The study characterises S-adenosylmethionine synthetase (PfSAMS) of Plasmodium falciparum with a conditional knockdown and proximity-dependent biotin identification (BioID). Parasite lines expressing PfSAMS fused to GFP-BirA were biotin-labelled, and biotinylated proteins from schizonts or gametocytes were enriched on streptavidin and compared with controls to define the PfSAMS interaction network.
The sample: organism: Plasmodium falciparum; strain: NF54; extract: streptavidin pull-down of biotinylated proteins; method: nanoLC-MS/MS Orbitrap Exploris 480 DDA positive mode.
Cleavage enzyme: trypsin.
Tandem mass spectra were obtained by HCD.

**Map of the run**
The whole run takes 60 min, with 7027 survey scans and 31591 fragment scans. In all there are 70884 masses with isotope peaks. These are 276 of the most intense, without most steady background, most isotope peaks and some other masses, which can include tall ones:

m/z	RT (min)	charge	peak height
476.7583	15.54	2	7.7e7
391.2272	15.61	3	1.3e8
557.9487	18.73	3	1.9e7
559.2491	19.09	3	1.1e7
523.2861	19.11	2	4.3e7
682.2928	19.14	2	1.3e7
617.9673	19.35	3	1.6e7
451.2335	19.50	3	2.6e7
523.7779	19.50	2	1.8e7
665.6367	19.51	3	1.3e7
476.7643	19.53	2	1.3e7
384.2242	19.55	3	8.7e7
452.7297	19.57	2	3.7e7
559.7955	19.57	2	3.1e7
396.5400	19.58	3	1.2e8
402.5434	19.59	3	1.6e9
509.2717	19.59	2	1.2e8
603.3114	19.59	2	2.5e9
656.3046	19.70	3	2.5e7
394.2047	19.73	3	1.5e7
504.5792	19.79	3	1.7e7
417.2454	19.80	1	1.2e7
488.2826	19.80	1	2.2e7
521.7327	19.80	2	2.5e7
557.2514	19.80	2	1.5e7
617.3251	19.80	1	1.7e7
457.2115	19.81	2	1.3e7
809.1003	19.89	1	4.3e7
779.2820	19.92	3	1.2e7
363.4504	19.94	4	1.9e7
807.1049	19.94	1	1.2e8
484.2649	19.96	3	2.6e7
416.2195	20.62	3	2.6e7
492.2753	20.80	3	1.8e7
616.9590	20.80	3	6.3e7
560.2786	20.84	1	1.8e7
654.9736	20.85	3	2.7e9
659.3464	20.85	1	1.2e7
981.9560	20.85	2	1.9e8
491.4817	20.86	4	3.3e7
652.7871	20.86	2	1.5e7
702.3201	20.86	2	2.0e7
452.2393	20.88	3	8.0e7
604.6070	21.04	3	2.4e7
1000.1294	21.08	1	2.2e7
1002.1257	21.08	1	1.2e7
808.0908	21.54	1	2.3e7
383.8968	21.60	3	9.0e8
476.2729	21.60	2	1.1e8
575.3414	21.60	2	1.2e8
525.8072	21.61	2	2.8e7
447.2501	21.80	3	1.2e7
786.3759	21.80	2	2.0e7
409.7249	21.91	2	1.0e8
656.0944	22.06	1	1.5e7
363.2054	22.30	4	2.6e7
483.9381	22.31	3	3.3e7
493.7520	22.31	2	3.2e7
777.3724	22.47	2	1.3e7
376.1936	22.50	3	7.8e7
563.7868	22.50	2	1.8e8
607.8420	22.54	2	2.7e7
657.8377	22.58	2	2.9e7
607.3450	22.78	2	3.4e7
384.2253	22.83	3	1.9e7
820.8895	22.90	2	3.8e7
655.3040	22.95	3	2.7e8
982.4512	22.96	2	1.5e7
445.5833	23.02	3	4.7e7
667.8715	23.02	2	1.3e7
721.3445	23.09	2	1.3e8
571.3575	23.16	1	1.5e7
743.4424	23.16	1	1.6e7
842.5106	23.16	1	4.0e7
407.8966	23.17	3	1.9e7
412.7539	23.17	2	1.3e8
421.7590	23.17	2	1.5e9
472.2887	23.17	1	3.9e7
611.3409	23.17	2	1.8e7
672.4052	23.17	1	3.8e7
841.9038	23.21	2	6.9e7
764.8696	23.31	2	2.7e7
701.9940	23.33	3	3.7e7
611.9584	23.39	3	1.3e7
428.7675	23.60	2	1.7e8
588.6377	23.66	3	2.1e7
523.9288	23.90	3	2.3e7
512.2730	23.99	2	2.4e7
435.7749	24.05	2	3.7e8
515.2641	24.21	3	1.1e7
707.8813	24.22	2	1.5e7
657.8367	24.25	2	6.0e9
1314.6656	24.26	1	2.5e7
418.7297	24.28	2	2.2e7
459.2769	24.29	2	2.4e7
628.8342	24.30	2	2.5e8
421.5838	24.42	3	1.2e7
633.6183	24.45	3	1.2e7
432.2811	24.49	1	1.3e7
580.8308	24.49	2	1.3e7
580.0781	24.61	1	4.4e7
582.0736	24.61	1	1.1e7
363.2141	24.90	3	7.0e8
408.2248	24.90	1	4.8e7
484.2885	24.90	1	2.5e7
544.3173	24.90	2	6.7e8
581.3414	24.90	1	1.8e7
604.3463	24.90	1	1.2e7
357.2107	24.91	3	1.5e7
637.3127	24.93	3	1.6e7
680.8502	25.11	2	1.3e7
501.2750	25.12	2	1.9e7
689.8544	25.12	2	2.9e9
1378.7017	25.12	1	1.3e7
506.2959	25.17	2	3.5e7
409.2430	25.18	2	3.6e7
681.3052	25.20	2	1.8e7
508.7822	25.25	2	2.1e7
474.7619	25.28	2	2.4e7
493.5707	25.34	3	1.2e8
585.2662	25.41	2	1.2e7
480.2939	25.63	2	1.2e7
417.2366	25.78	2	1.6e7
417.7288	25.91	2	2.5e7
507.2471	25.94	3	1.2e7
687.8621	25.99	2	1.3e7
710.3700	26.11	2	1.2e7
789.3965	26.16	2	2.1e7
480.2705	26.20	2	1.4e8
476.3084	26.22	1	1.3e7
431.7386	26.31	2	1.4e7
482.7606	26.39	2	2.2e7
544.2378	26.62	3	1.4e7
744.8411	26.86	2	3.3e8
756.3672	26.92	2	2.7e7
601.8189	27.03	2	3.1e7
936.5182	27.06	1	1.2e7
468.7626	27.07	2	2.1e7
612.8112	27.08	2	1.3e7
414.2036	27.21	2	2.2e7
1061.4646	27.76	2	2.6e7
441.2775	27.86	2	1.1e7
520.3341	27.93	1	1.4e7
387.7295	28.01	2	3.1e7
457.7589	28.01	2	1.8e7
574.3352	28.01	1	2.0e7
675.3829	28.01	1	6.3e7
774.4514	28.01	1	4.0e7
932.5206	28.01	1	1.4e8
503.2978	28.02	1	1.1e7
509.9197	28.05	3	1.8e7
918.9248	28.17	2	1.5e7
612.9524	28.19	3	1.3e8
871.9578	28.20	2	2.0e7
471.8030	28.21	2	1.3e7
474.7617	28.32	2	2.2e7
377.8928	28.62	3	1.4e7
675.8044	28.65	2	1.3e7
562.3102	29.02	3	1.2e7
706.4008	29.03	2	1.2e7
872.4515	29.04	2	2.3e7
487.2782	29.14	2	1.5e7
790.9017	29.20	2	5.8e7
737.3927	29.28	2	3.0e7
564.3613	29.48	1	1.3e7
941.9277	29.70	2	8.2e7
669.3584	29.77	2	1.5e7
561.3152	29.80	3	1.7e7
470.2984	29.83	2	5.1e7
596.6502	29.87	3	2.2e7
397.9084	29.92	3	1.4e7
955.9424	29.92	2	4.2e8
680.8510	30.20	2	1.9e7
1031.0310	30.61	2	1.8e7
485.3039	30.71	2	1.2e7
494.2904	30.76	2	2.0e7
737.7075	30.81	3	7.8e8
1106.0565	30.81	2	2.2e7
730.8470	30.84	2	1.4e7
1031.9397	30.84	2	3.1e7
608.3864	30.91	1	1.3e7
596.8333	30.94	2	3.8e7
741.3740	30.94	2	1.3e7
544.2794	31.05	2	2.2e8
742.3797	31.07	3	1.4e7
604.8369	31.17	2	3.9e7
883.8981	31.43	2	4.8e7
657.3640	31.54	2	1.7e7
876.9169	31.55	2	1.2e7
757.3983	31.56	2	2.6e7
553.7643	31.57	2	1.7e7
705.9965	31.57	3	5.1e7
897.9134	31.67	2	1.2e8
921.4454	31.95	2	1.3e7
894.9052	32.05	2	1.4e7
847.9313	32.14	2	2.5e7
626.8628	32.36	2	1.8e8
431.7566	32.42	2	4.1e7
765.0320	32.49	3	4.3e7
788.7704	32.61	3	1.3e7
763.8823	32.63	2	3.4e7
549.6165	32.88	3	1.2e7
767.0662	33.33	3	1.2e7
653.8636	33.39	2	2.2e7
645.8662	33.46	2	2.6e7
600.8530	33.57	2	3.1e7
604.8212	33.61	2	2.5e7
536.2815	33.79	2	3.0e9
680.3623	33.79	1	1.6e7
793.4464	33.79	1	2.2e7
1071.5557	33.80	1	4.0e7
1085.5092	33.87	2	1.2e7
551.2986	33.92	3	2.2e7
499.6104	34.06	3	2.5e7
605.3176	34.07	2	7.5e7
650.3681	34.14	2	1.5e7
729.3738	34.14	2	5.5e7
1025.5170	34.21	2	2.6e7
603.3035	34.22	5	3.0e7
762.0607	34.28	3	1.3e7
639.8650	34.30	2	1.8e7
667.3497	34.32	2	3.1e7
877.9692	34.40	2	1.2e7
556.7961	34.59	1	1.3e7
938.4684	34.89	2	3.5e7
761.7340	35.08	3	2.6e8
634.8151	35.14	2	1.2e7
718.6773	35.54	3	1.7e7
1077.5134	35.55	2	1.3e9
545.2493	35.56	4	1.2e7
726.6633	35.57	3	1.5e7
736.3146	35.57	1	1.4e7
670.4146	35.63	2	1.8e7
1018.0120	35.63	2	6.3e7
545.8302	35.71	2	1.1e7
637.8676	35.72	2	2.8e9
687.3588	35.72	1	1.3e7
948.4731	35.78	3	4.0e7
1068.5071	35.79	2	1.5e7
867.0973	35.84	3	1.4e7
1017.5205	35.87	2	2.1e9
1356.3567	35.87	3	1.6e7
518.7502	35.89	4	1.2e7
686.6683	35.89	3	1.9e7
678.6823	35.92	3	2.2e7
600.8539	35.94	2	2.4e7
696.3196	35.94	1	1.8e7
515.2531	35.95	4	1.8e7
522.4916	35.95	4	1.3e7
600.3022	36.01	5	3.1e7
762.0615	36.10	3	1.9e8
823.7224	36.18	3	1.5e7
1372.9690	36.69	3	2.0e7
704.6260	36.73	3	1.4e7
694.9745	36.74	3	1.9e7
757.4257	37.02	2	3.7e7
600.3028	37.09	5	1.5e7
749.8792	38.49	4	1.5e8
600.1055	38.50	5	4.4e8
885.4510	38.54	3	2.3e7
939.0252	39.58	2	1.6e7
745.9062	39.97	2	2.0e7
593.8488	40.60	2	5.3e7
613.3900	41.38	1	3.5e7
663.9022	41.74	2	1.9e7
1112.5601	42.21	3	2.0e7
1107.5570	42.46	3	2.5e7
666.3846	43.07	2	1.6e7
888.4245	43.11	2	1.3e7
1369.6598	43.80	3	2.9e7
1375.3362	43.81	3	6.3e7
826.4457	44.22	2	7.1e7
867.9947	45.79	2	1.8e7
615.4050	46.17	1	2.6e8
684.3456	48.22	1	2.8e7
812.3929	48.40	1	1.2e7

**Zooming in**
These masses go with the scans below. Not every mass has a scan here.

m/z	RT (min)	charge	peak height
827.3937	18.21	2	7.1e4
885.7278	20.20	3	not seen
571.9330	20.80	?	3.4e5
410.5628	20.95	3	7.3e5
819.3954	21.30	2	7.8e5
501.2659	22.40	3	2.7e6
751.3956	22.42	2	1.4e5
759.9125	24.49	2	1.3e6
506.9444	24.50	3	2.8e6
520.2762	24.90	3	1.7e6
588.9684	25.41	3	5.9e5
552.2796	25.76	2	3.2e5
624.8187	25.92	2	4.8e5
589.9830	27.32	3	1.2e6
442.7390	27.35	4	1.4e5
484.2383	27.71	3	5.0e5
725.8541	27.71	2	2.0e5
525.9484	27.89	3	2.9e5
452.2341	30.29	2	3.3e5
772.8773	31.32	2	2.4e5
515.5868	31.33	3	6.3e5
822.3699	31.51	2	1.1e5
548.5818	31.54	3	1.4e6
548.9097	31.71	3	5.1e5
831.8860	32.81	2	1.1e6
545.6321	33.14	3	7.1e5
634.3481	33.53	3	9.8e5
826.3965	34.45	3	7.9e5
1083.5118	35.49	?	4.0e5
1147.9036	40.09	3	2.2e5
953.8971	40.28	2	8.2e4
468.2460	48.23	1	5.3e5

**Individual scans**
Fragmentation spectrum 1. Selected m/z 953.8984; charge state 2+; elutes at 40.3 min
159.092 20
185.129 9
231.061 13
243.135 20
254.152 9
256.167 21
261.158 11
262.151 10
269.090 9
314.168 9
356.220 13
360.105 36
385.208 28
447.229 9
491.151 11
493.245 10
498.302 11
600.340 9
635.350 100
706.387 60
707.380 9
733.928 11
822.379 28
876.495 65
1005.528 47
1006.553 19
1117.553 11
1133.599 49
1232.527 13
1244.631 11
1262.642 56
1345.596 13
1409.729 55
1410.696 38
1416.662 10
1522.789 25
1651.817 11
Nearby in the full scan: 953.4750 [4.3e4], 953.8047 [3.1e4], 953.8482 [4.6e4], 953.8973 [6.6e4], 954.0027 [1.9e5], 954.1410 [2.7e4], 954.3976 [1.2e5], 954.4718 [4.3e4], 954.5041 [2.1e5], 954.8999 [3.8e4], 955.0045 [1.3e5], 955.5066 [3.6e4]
Candidates:
1. DDEMALDDFNFFDANK: 0.90
Ions assigned: 231.061: b_2, 261.158: y_2, 360.105: b_3, 491.151: b_4, 1232.527: y_10, 1345.596: y_11, 1416.662: y_12
Likely co-fragmented peptide: AALELFEQEGLAPYLSR (2+), giving 256.167: b_3, 262.151: y_2, 385.208: b_4, 635.350: y_5, 706.387: y_6, 876.495: y_8, 1133.599: y_10, 1262.642: y_11, 1522.789: y_13

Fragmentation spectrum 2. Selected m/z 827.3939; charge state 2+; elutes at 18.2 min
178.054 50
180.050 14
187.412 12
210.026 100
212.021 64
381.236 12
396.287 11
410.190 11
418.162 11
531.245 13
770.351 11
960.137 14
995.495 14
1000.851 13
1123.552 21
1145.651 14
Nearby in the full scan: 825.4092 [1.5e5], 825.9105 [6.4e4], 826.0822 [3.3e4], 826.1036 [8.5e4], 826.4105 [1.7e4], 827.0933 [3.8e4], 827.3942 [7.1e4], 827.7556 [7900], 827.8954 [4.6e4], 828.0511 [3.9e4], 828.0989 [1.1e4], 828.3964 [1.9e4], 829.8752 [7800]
Candidates:
1. SSENIQSNNVSM[+15.9949]ISK: 0.60
2. anything else: 0.40
Ions assigned: 418.162: b_4, 531.245: b_5, 995.495: y_9, 1123.552: y_10

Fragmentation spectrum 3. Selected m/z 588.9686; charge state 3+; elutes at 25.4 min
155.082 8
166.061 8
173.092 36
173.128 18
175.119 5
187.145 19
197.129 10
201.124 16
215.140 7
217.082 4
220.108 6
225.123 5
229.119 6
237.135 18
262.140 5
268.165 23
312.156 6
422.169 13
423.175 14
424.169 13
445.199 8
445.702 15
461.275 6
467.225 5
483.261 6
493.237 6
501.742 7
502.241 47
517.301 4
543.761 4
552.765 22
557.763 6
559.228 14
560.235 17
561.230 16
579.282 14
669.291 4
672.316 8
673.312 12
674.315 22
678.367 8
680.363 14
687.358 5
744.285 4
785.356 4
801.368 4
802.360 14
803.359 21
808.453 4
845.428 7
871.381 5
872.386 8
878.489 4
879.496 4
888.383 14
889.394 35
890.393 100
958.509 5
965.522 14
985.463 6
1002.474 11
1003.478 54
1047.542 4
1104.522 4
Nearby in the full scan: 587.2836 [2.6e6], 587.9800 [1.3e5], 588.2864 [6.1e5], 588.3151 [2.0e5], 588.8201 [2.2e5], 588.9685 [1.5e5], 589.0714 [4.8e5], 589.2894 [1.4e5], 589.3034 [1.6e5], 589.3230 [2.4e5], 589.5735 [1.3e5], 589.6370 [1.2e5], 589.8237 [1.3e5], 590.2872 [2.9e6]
Candidates:
1. QLDSQDISSLNNFKR: 0.90
Ions assigned: 175.119: y_1, 225.123: b_2-NH3, 483.261: y_8 2+, 669.291: b_6-H2O, 678.367: y_5, 878.489: y_7, 879.496: y_7 13C, 965.522: y_8

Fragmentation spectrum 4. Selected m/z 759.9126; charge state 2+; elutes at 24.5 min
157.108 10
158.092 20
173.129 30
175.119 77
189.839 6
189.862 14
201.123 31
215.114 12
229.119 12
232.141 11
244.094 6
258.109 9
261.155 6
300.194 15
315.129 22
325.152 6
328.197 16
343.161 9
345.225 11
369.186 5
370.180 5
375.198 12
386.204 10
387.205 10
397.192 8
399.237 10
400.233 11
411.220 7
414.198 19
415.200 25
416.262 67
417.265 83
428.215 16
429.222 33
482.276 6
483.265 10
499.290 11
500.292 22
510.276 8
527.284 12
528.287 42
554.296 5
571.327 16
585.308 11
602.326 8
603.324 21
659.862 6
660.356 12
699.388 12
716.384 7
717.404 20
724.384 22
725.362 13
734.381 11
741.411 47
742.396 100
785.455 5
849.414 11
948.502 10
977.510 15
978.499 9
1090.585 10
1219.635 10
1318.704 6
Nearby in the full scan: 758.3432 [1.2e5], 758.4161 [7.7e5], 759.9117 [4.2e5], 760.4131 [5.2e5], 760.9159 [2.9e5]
Candidates:
1. SLVEIKDYPVNNK: 0.99
Ions assigned: 173.129: a_2, 201.123: b_2, 261.155: y_2, 300.194: b_3, 375.198: y_3, 411.220: b_4-H2O, 554.296: y_5-NH3, 571.327: y_5, 659.862: y_11 2+, 716.384: y_12 2+, 734.381: y_6, 785.455: b_7, 849.414: y_7, 948.502: b_8, 977.510: y_8, 1090.585: y_9, 1219.635: y_10, 1318.704: y_11

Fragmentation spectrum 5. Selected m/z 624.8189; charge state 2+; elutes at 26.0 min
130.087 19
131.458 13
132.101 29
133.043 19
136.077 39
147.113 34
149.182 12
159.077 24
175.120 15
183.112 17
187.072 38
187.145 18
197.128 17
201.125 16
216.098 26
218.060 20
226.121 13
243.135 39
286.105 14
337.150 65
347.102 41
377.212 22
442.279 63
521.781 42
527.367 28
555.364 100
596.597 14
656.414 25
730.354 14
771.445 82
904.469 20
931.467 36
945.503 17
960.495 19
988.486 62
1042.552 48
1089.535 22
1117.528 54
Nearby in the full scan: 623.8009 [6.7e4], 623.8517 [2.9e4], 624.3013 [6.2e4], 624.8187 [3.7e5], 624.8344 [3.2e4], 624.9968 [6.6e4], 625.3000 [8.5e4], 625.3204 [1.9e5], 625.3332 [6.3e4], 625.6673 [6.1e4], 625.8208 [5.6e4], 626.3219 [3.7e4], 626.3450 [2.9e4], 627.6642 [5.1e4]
Candidates:
1. RSVVITDC[+57.0215]GEL: 0.99
Ions assigned: 132.101: y_1, 133.043: immonium C(cam), 159.077: int. GE-CO, 187.072: int. GE, 218.060: int. C[+57.0215]G, 243.135: y_2-H2O, 347.102: int. C[+57.0215]GE, 377.212: b_7-H2O 2+, 442.279: b_4, 527.367: a_5, 555.364: b_5, 656.414: b_6, 771.445: b_7, 931.467: b_8, 960.495: a_9, 988.486: b_9, 1089.535: a_10, 1117.528: b_10

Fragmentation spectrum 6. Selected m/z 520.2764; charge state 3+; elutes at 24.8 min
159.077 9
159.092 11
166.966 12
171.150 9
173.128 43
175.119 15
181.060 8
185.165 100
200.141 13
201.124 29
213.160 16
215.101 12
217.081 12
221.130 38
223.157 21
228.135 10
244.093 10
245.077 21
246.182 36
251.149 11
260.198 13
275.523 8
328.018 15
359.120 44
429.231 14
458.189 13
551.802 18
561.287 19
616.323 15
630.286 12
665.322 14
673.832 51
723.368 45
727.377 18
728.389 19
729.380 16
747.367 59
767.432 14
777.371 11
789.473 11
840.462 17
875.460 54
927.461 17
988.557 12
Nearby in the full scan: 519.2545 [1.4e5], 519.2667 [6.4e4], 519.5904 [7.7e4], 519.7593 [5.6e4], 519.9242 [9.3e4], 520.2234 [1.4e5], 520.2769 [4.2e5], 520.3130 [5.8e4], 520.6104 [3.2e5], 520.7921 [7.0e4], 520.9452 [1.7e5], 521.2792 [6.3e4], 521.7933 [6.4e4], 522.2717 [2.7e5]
Candidates:
1. IVDENIKWGEEVK: 0.99
Ions assigned: 159.092: immonium W, 185.165: a_2, 200.141: int. NI-CO, 213.160: b_2, 215.101: int. VD, 217.081: int. DE-CO, 228.135: int. NI, 244.093: int. EN, 245.077: int. DE, 246.182: y_2, 359.120: int. DEN, 429.231: y_7-H2O 2+, 458.189: int. VDEN, 551.802: y_9 2+, 561.287: y_5, 616.323: y_10 2+, 665.322: y_11-NH3 2+, 673.832: y_11 2+, 723.368: y_12 2+, 747.367: y_6, 875.460: y_7, 988.557: y_8

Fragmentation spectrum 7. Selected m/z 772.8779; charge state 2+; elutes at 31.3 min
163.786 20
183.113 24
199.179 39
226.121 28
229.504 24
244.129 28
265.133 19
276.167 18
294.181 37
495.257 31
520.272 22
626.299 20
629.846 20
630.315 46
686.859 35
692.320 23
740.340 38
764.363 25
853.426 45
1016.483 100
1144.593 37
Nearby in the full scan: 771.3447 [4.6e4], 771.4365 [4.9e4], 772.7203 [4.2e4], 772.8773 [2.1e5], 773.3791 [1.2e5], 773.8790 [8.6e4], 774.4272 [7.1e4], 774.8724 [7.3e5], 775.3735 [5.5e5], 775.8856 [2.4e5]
Candidates:
1. GDLDKYLNMSNFK: 0.99
Ions assigned: 244.129: int. DK, 294.181: y_2, 495.257: y_4, 626.299: y_5, 630.315: y_10 2+, 686.859: y_11 2+, 692.320: b_6, 740.340: y_6, 764.363: p-NH3 2+, 853.426: y_7, 1016.483: y_8, 1144.593: y_9

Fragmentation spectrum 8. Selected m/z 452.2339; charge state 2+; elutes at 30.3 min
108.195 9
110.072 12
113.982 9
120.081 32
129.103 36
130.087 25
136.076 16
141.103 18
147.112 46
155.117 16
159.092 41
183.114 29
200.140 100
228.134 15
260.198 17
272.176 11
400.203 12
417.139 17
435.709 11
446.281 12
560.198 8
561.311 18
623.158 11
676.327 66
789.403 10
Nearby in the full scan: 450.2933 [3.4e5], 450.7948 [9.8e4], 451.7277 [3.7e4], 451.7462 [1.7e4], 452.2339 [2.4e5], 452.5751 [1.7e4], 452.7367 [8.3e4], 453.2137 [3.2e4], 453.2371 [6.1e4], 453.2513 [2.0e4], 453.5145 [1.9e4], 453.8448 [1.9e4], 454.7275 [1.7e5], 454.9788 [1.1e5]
Candidates:
1. NIDDWLK: 0.99
Ions assigned: 129.103: y_1-H2O, 130.087: y_1-NH3, 147.112: y_1, 159.092: immonium W, 200.140: a_2, 228.134: b_2, 260.198: y_2, 417.139: int. DDW, 446.281: y_3, 561.311: y_4, 676.327: y_5, 789.403: y_6

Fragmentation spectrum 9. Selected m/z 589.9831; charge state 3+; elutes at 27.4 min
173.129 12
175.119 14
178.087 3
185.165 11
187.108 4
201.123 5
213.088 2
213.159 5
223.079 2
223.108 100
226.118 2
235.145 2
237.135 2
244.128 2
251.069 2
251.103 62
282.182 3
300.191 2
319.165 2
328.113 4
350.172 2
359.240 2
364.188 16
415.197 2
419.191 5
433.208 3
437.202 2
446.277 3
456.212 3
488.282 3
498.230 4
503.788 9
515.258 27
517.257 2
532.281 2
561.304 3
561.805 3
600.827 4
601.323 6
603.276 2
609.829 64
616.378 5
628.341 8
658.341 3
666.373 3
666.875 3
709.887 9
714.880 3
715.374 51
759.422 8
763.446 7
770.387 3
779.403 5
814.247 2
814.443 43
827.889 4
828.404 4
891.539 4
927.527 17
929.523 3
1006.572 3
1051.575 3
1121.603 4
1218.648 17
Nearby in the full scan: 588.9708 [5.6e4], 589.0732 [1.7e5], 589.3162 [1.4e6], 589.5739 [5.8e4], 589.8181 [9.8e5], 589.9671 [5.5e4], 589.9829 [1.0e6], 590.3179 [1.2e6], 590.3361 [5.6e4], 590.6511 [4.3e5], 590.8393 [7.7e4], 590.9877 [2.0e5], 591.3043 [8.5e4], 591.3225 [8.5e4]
Candidates:
1. SYVSIPDDKFKEALR: 0.99
Ions assigned: 173.129: int. SI-CO, 175.119: y_1, 187.108: int. VS, 201.123: int. SI, 213.088: int. PD, 223.108: a_2, 244.128: int. DK, 251.103: b_2, 282.182: int. VSI-H2O, 300.191: int. VSI, 328.113: int. PDD, 350.172: b_3, 359.240: y_3, 419.191: b_4-H2O, 437.202: b_4, 446.277: y_7 2+, 456.212: int. PDDK, 488.282: y_4, 503.788: y_8 2+, 532.281: b_5-H2O, 561.304: y_9 2+, 561.805: y_9 2+ 13C, 600.827: y_10-H2O 2+, 603.276: int. PDDKF, 609.829: y_10 2+, 616.378: y_5, 666.373: y_11 2+, 666.875: y_11 2+ 13C, 709.887: y_12 2+, 759.422: y_13 2+, 763.446: y_6, 891.539: y_7, 1006.572: y_8, 1121.603: y_9, 1218.648: y_10

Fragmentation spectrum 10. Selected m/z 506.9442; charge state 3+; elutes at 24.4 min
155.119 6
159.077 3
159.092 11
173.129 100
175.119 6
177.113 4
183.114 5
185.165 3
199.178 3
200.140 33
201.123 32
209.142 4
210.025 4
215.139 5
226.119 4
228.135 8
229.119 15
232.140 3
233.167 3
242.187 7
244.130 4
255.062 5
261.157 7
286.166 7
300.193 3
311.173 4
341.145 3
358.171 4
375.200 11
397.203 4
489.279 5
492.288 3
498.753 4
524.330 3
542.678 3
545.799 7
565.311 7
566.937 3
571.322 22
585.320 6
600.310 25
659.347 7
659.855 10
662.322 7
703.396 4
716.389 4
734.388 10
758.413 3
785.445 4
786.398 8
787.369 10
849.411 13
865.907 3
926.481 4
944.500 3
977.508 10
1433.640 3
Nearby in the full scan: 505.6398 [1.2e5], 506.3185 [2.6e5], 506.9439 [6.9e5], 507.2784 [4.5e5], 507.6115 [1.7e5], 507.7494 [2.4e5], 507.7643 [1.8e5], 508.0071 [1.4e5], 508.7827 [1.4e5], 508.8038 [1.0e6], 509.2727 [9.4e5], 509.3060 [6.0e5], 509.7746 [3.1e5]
The same neutral mass as scan 4, at another charge and at about the same time. The peaks in common include scan 4's y_2, y_3, y_5, y_6, y_7, y_8, y_11 2+ and y_12 2+.
Candidates:
1. SLVEIKDYPVNNK: 0.99
Ions assigned: 173.129: a_2, 183.114: b_2-H2O, 201.123: b_2, 229.119: int. VE, 242.187: int. IK, 244.130: y_2-NH3, 261.157: y_2, 286.166: y_5 2+, 300.193: b_3, 311.173: int. PVN, 358.171: y_3-NH3, 375.200: y_3, 545.799: y_9 2+, 571.322: y_5, 659.855: y_11 2+, 716.389: y_12 2+, 734.388: y_6, 785.445: b_7, 849.411: y_7, 977.508: y_8

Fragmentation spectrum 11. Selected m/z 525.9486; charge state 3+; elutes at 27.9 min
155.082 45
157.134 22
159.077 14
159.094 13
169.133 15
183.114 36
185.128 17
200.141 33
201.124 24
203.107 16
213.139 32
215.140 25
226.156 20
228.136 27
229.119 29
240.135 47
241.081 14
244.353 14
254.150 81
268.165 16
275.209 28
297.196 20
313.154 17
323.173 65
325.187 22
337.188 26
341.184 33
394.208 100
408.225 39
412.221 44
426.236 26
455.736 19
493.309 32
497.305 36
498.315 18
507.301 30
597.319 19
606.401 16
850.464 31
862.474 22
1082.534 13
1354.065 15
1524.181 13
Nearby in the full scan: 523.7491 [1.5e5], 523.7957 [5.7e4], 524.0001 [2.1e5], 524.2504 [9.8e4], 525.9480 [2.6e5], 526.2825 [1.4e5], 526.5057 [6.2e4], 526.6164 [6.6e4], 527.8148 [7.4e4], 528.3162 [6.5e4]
Candidates:
1. GPVELTEEDIAFKK: 0.99
Ions assigned: 155.082: b_2, 226.156: a_3, 254.150: b_3, 275.209: y_2, 493.309: y_4, 597.319: b_6, 606.401: y_5, 850.464: y_7

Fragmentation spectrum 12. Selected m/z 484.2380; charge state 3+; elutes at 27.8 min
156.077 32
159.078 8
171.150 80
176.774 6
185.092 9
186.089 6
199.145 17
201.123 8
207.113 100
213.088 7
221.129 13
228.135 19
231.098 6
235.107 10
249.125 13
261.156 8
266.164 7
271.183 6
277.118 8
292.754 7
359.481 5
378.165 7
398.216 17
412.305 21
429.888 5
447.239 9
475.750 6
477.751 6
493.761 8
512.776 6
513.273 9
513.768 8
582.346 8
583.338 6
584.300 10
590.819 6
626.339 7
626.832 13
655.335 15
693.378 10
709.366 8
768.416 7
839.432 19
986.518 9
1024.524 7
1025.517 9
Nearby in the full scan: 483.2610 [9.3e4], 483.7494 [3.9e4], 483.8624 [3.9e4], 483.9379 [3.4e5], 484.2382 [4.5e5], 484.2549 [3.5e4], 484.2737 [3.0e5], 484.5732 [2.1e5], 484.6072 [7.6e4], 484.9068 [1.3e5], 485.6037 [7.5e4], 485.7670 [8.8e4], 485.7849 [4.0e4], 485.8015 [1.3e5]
Candidates:
1. SFETFEQALHNK: 0.99
Ions assigned: 207.113: a_2, 235.107: b_2, 261.156: y_2, 378.165: int. FET, 398.216: y_3, 493.761: y_8 2+, 582.346: y_5, 693.378: y_6-NH3, 839.432: y_7, 986.518: y_8

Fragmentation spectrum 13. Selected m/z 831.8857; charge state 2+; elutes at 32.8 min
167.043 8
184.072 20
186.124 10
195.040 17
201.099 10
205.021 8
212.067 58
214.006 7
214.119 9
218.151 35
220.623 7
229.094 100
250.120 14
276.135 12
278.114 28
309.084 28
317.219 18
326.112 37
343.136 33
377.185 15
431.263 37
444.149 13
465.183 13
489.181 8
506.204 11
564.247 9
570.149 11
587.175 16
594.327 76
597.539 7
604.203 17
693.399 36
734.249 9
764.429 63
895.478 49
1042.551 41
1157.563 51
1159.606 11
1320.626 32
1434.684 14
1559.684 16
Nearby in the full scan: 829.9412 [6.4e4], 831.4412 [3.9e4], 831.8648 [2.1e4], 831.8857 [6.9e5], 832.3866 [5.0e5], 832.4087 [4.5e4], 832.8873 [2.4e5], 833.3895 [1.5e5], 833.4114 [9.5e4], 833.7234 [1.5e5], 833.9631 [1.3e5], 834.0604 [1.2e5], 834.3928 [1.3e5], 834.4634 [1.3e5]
Candidates:
1. NNNYDFMAVYNVAK: 0.99
Ions assigned: 186.124: int. NV-CO, 201.099: a_2, 212.067: b_2-NH3, 214.119: int. NV, 218.151: y_2, 229.094: b_2, 250.120: int. NY-CO, 278.114: int. NY, 317.219: y_3, 326.112: b_3-NH3, 343.136: b_3, 377.185: int. VYN, 431.263: y_4, 465.183: int. DFMA, 489.181: b_4-NH3, 506.204: b_4, 594.327: y_5, 604.203: b_5-NH3, 693.399: y_6, 764.429: y_7, 895.478: y_8, 1042.551: y_9, 1157.563: y_10, 1320.626: y_11, 1434.684: y_12

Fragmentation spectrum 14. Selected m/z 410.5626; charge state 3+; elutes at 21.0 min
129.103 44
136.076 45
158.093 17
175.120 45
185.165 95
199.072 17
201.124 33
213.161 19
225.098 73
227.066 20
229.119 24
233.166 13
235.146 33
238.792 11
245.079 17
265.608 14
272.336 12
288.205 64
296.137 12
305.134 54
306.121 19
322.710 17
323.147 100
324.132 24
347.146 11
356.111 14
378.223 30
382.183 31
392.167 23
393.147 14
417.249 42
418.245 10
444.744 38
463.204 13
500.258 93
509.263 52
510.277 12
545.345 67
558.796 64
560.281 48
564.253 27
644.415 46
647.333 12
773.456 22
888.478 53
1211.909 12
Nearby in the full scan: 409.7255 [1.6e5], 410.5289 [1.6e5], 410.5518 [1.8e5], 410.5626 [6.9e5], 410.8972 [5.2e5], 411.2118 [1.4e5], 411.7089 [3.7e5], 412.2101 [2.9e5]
Candidates:
1. LVEDEVKEIR: 0.99
Ions assigned: 158.093: y_1-NH3, 175.120: y_1, 185.165: a_2, 201.124: int. VE-CO, 213.161: b_2, 227.066: int. ED-H2O, 229.119: int. VE, 245.079: int. ED, 288.205: y_2, 322.710: y_5 2+, 378.223: y_6-H2O 2+, 417.249: y_3, 444.744: y_7 2+, 500.258: y_8-H2O 2+, 509.263: y_8 2+, 545.345: y_4, 558.796: y_9 2+, 644.415: y_5, 773.456: y_6, 888.478: y_7

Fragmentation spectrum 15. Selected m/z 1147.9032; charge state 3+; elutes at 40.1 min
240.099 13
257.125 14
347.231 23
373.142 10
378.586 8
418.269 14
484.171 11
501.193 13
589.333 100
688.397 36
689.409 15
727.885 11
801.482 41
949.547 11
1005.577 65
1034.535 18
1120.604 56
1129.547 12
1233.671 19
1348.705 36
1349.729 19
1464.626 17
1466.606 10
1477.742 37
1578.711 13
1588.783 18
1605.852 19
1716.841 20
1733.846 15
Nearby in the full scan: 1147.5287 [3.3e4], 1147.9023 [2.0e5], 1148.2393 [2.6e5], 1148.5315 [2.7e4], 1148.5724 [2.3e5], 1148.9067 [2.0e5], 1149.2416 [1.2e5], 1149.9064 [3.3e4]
Candidates:
1. ILYGGSVNTENC[+57.0215]SSLIQQEDIDGFLVGNASLK: 0.90
Ions assigned: 257.125: int. QQ, 347.231: y_3, 418.269: y_4, 501.193: int. QQED, 589.333: y_6, 688.397: y_7, 801.482: y_8, 1005.577: y_10, 1034.535: b_10, 1120.604: y_11, 1233.671: y_12, 1348.705: y_13, 1464.626: b_14-H2O, 1477.742: y_14, 1578.711: b_15-NH3, 1588.783: y_15-NH3, 1716.841: y_16-NH3, 1733.846: y_16

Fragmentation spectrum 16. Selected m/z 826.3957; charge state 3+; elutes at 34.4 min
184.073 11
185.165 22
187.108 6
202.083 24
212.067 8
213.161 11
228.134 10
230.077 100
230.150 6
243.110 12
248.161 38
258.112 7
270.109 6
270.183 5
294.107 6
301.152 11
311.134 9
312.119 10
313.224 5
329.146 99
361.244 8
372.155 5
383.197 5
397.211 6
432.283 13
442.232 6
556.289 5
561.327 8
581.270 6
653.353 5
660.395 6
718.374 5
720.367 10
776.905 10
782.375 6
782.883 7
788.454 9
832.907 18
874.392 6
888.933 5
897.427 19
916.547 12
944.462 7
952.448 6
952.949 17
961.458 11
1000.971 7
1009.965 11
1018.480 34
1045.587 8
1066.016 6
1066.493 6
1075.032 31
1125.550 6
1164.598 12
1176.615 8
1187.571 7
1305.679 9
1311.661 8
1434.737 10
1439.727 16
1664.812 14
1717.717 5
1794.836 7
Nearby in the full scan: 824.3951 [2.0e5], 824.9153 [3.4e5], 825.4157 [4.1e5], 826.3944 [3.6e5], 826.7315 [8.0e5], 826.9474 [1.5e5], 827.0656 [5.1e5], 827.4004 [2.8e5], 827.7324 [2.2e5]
Candidates:
1. NDVLNQETEEEMEKQVEAITK: 0.99
Ions assigned: 185.165: int. VL-CO, 202.083: a_2, 212.067: b_2-H2O, 213.161: int. VL, 228.134: int. LN, 230.077: b_2, 230.150: y_2-H2O, 243.110: int. NQ, 248.161: y_2, 301.152: a_3, 311.134: b_3-H2O, 312.119: b_3-NH3, 329.146: b_3, 361.244: y_3, 372.155: int. NQE, 432.283: y_4, 442.232: b_4, 561.327: y_5, 660.395: y_6, 782.375: y_13 2+, 782.883: y_13 2+ 13C, 788.454: y_7, 832.907: y_14 2+, 897.427: y_15 2+, 916.547: y_8, 952.448: y_16-H2O 2+, 952.949: y_16-NH3 2+, 961.458: y_16 2+, 1009.965: y_17-NH3 2+, 1018.480: y_17 2+, 1045.587: y_9, 1066.016: y_18-H2O 2+, 1066.493: y_18-NH3 2+, 1075.032: y_18 2+, 1176.615: y_10, 1305.679: y_11, 1434.737: y_12, 1664.812: y_14

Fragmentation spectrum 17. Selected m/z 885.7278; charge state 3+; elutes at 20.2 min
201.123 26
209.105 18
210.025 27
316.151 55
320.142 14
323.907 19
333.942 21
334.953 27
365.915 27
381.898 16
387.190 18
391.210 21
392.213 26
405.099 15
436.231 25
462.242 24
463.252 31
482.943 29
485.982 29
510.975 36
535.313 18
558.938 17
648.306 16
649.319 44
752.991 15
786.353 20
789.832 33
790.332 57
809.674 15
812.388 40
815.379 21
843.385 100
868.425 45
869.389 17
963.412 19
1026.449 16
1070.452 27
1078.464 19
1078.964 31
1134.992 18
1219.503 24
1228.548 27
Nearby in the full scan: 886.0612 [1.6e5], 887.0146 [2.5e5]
Candidates:
1. SIDALTENENNKNDAEC[+57.0215]SDSTTVK: 0.90
Ions assigned: 201.123: b_2, 316.151: b_3, 387.190: b_4, 535.313: y_5, 815.379: b_15 2+, 963.412: y_17 2+, 1026.449: y_9, 1070.452: b_10-NH3, 1078.464: y_19 2+, 1078.964: y_19 2+ 13C, 1134.992: y_20 2+, 1219.503: y_22-NH3 2+

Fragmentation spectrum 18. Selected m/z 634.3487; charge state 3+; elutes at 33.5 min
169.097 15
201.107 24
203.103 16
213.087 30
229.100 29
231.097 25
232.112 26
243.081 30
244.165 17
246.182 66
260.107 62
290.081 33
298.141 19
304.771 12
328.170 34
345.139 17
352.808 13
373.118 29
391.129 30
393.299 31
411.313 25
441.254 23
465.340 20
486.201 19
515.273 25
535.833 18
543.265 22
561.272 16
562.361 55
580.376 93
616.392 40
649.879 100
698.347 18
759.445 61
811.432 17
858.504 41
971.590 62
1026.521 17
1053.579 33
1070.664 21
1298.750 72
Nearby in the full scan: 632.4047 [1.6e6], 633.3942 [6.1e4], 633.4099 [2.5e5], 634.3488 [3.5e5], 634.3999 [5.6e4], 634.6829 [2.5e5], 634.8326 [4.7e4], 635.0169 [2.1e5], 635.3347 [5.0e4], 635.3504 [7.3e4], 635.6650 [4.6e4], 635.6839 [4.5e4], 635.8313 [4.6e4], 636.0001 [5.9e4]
Candidates:
1. VC[+57.0215]ETIPMVLVGNKVDVK: 0.90
Ions assigned: 232.112: a_2, 246.182: y_2, 260.107: b_2, 328.170: int. PMV, 373.118: int. C[+57.0215]ET-H2O, 391.129: int. C[+57.0215]ET, 441.254: int. IPMV, 535.833: y_10 2+, 649.879: y_12 2+, 759.445: y_7, 858.504: y_8, 971.590: y_9, 1070.664: y_10, 1298.750: y_12

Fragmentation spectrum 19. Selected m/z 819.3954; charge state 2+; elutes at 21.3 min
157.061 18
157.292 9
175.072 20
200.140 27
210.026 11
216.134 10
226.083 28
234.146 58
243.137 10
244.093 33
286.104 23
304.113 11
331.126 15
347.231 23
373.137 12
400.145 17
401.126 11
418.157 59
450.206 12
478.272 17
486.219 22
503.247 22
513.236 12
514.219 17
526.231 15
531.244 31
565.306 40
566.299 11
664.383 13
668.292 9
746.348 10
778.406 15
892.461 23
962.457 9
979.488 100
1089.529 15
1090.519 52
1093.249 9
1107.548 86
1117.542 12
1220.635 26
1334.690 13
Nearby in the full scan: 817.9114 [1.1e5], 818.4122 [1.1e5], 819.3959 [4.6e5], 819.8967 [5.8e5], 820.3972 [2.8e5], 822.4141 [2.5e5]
Candidates:
1. SSENIQSNNVSMISK: 0.99
Ions assigned: 157.061: b_2-H2O, 175.072: b_2, 216.134: y_2-H2O, 226.083: int. EN-H2O, 234.146: y_2, 244.093: int. EN, 286.104: b_3-H2O, 304.113: b_3, 331.126: int. SEN, 347.231: y_3, 400.145: b_4-H2O, 401.126: b_4-NH3, 418.157: b_4, 478.272: y_4, 503.247: a_5, 513.236: b_5-H2O, 514.219: b_5-NH3, 531.244: b_5, 565.306: y_5, 664.383: y_6, 778.406: y_7, 892.461: y_8, 962.457: y_9-NH3, 979.488: y_9, 1089.529: y_10-H2O, 1090.519: y_10-NH3, 1107.548: y_10, 1220.635: y_11, 1334.690: y_12

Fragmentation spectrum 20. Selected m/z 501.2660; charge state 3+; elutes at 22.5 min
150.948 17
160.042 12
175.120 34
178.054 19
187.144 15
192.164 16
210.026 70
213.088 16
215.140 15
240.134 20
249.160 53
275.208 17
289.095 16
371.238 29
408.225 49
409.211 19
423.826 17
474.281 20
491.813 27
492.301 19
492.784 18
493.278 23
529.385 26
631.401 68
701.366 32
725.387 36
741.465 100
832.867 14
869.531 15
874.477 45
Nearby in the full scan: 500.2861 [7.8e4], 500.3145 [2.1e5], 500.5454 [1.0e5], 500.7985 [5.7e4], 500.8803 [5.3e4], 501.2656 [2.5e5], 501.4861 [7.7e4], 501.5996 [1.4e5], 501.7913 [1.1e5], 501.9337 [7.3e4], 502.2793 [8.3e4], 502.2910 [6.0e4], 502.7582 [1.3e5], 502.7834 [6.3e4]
Candidates:
1. AGSC[+57.0215]GSLQPDLIKR: 0.90
Ions assigned: 175.120: y_1, 371.238: y_6 2+, 491.813: y_8 2+, 529.385: y_4, 741.465: y_6, 869.531: y_7

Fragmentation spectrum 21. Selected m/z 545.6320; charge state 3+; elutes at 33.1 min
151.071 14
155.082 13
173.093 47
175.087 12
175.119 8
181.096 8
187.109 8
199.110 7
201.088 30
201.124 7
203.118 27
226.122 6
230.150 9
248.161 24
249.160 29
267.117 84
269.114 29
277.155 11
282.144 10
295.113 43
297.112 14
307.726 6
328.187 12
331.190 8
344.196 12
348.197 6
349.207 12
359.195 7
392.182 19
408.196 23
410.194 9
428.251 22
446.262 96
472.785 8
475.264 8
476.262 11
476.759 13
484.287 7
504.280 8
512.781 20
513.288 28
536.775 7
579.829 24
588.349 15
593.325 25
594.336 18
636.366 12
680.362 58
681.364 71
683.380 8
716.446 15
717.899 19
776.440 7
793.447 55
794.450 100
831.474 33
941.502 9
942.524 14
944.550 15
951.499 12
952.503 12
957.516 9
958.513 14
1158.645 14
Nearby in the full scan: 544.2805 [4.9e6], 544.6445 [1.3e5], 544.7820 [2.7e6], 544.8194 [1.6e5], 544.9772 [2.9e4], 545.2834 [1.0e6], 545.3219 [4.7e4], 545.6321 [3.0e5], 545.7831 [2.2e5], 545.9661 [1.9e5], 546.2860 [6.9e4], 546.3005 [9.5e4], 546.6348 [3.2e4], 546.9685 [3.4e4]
Candidates:
1. AEYLDVIDKINSVR: 0.99
Ions assigned: 173.093: a_2, 175.119: y_1, 201.088: b_2, 328.187: int. LDV, 344.196: y_3-NH3, 392.182: int. YLD, 472.785: y_8 2+, 475.264: y_4, 579.829: y_10 2+, 588.349: y_5, 636.366: y_11 2+, 681.364: b_12 2+, 716.446: y_6, 717.899: y_12 2+, 831.474: y_7, 944.550: y_8, 1158.645: y_10
Likely co-fragmented peptide: M[+15.9949]FLSFPTTK (2+), giving 248.161: y_2, 295.113: b_2, 349.207: y_3, 408.196: b_3, 446.262: y_4, 680.362: y_6, 793.447: y_7

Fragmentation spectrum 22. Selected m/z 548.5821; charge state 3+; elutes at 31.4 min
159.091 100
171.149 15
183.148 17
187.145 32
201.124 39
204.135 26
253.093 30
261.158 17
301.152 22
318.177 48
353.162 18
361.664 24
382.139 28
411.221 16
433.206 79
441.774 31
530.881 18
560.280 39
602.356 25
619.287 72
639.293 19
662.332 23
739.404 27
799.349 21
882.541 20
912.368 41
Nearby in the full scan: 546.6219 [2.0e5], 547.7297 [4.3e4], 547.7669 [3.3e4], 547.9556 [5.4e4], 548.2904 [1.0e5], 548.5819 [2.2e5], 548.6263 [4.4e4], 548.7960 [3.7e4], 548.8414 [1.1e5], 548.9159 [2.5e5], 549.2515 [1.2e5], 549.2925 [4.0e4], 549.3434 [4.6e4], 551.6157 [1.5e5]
Candidates:
1. VEDHWMNLWDNGK: 0.90
Ions assigned: 159.091: immonium W, 201.124: a_2, 204.135: y_2, 253.093: int. DH, 301.152: y_3-NH3, 318.177: y_3, 382.139: int. EDH, 433.206: y_4, 619.287: y_5, 912.368: b_7

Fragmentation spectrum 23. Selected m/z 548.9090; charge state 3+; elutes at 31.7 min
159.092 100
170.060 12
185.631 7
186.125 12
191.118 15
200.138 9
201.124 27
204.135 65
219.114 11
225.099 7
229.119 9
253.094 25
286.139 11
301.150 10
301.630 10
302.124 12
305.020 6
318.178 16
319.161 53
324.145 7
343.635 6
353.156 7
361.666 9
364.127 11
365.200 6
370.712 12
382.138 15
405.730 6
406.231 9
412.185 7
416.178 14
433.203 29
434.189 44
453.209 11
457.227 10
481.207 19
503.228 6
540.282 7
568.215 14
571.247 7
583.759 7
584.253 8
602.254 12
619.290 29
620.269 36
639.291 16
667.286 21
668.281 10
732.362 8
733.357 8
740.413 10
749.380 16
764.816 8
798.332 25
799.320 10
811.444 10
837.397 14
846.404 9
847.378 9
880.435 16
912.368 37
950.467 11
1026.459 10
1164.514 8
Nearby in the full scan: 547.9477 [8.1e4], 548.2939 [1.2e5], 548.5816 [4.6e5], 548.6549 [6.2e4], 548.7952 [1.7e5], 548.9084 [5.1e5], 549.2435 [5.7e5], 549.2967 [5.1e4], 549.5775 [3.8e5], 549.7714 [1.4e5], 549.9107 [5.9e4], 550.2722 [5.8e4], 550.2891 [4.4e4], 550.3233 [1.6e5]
Compared with scan 22, this peptide measures about 0.98 Da heavier. Shared peaks include that scan's b_7 and y_2. Shifted by that mass: scan 22's y_3 to 319.161, y_4 to 434.189, y_5 to 620.269.
Candidates:
1. VEDHWMNLWDN[+0.9840]GK: 0.98
Ions assigned: 159.092: immonium W, 186.125: y_2-H2O, 201.124: a_2, 204.135: y_2, 225.099: int. DH-CO, 229.119: b_2, 253.094: int. DH, 301.150: y_3-H2O, 301.630: y_5-H2O 2+, 302.124: y_5-NH3 2+, 319.161: y_3, 324.145: int. HW, 364.127: int. EDH-H2O, 382.138: int. EDH, 416.178: y_4-H2O, 434.189: y_4, 453.209: a_4, 481.207: b_4, 568.215: int. EDHW, 602.254: y_5-H2O, 620.269: y_5, 639.291: a_5, 667.286: b_5, 733.357: y_6, 764.816: y_12-NH3 2+, 798.332: b_6, 912.368: b_7, 1164.514: y_9

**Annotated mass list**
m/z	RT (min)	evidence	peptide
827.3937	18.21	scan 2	SSENIQSNNVSM[+15.9949]ISK (uncertain)
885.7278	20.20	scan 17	SIDALTENENNKNDAEC[+57.0215]SDSTTVK
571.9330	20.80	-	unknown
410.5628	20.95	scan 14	LVEDEVKEIR
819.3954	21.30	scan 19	SSENIQSNNVSMISK
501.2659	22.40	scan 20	AGSC[+57.0215]GSLQPDLIKR
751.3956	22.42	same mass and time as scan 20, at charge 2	AGSC[+57.0215]GSLQPDLIKR
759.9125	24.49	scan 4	SLVEIKDYPVNNK
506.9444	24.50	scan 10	SLVEIKDYPVNNK
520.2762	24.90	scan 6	IVDENIKWGEEVK
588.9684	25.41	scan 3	QLDSQDISSLNNFKR
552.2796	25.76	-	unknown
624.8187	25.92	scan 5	RSVVITDC[+57.0215]GEL
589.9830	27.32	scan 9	SYVSIPDDKFKEALR
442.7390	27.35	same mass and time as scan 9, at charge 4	SYVSIPDDKFKEALR
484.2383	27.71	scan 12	SFETFEQALHNK
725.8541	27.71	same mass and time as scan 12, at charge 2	SFETFEQALHNK
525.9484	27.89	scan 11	GPVELTEEDIAFKK
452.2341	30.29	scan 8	NIDDWLK
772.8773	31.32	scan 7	GDLDKYLNMSNFK
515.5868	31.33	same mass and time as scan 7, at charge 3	GDLDKYLNMSNFK
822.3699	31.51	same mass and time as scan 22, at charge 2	VEDHWMNLWDNGK
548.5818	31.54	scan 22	VEDHWMNLWDNGK
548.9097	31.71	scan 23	VEDHWMNLWDN[+0.9840]GK
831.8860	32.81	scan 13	NNNYDFMAVYNVAK
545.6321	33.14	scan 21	AEYLDVIDKINSVR
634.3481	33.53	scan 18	VC[+57.0215]ETIPMVLVGNKVDVK
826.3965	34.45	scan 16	NDVLNQETEEEMEKQVEAITK
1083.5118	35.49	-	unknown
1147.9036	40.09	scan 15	ILYGGSVNTENC[+57.0215]SSLIQQEDIDGFLVGNASLK
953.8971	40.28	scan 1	DDEMALDDFNFFDANK
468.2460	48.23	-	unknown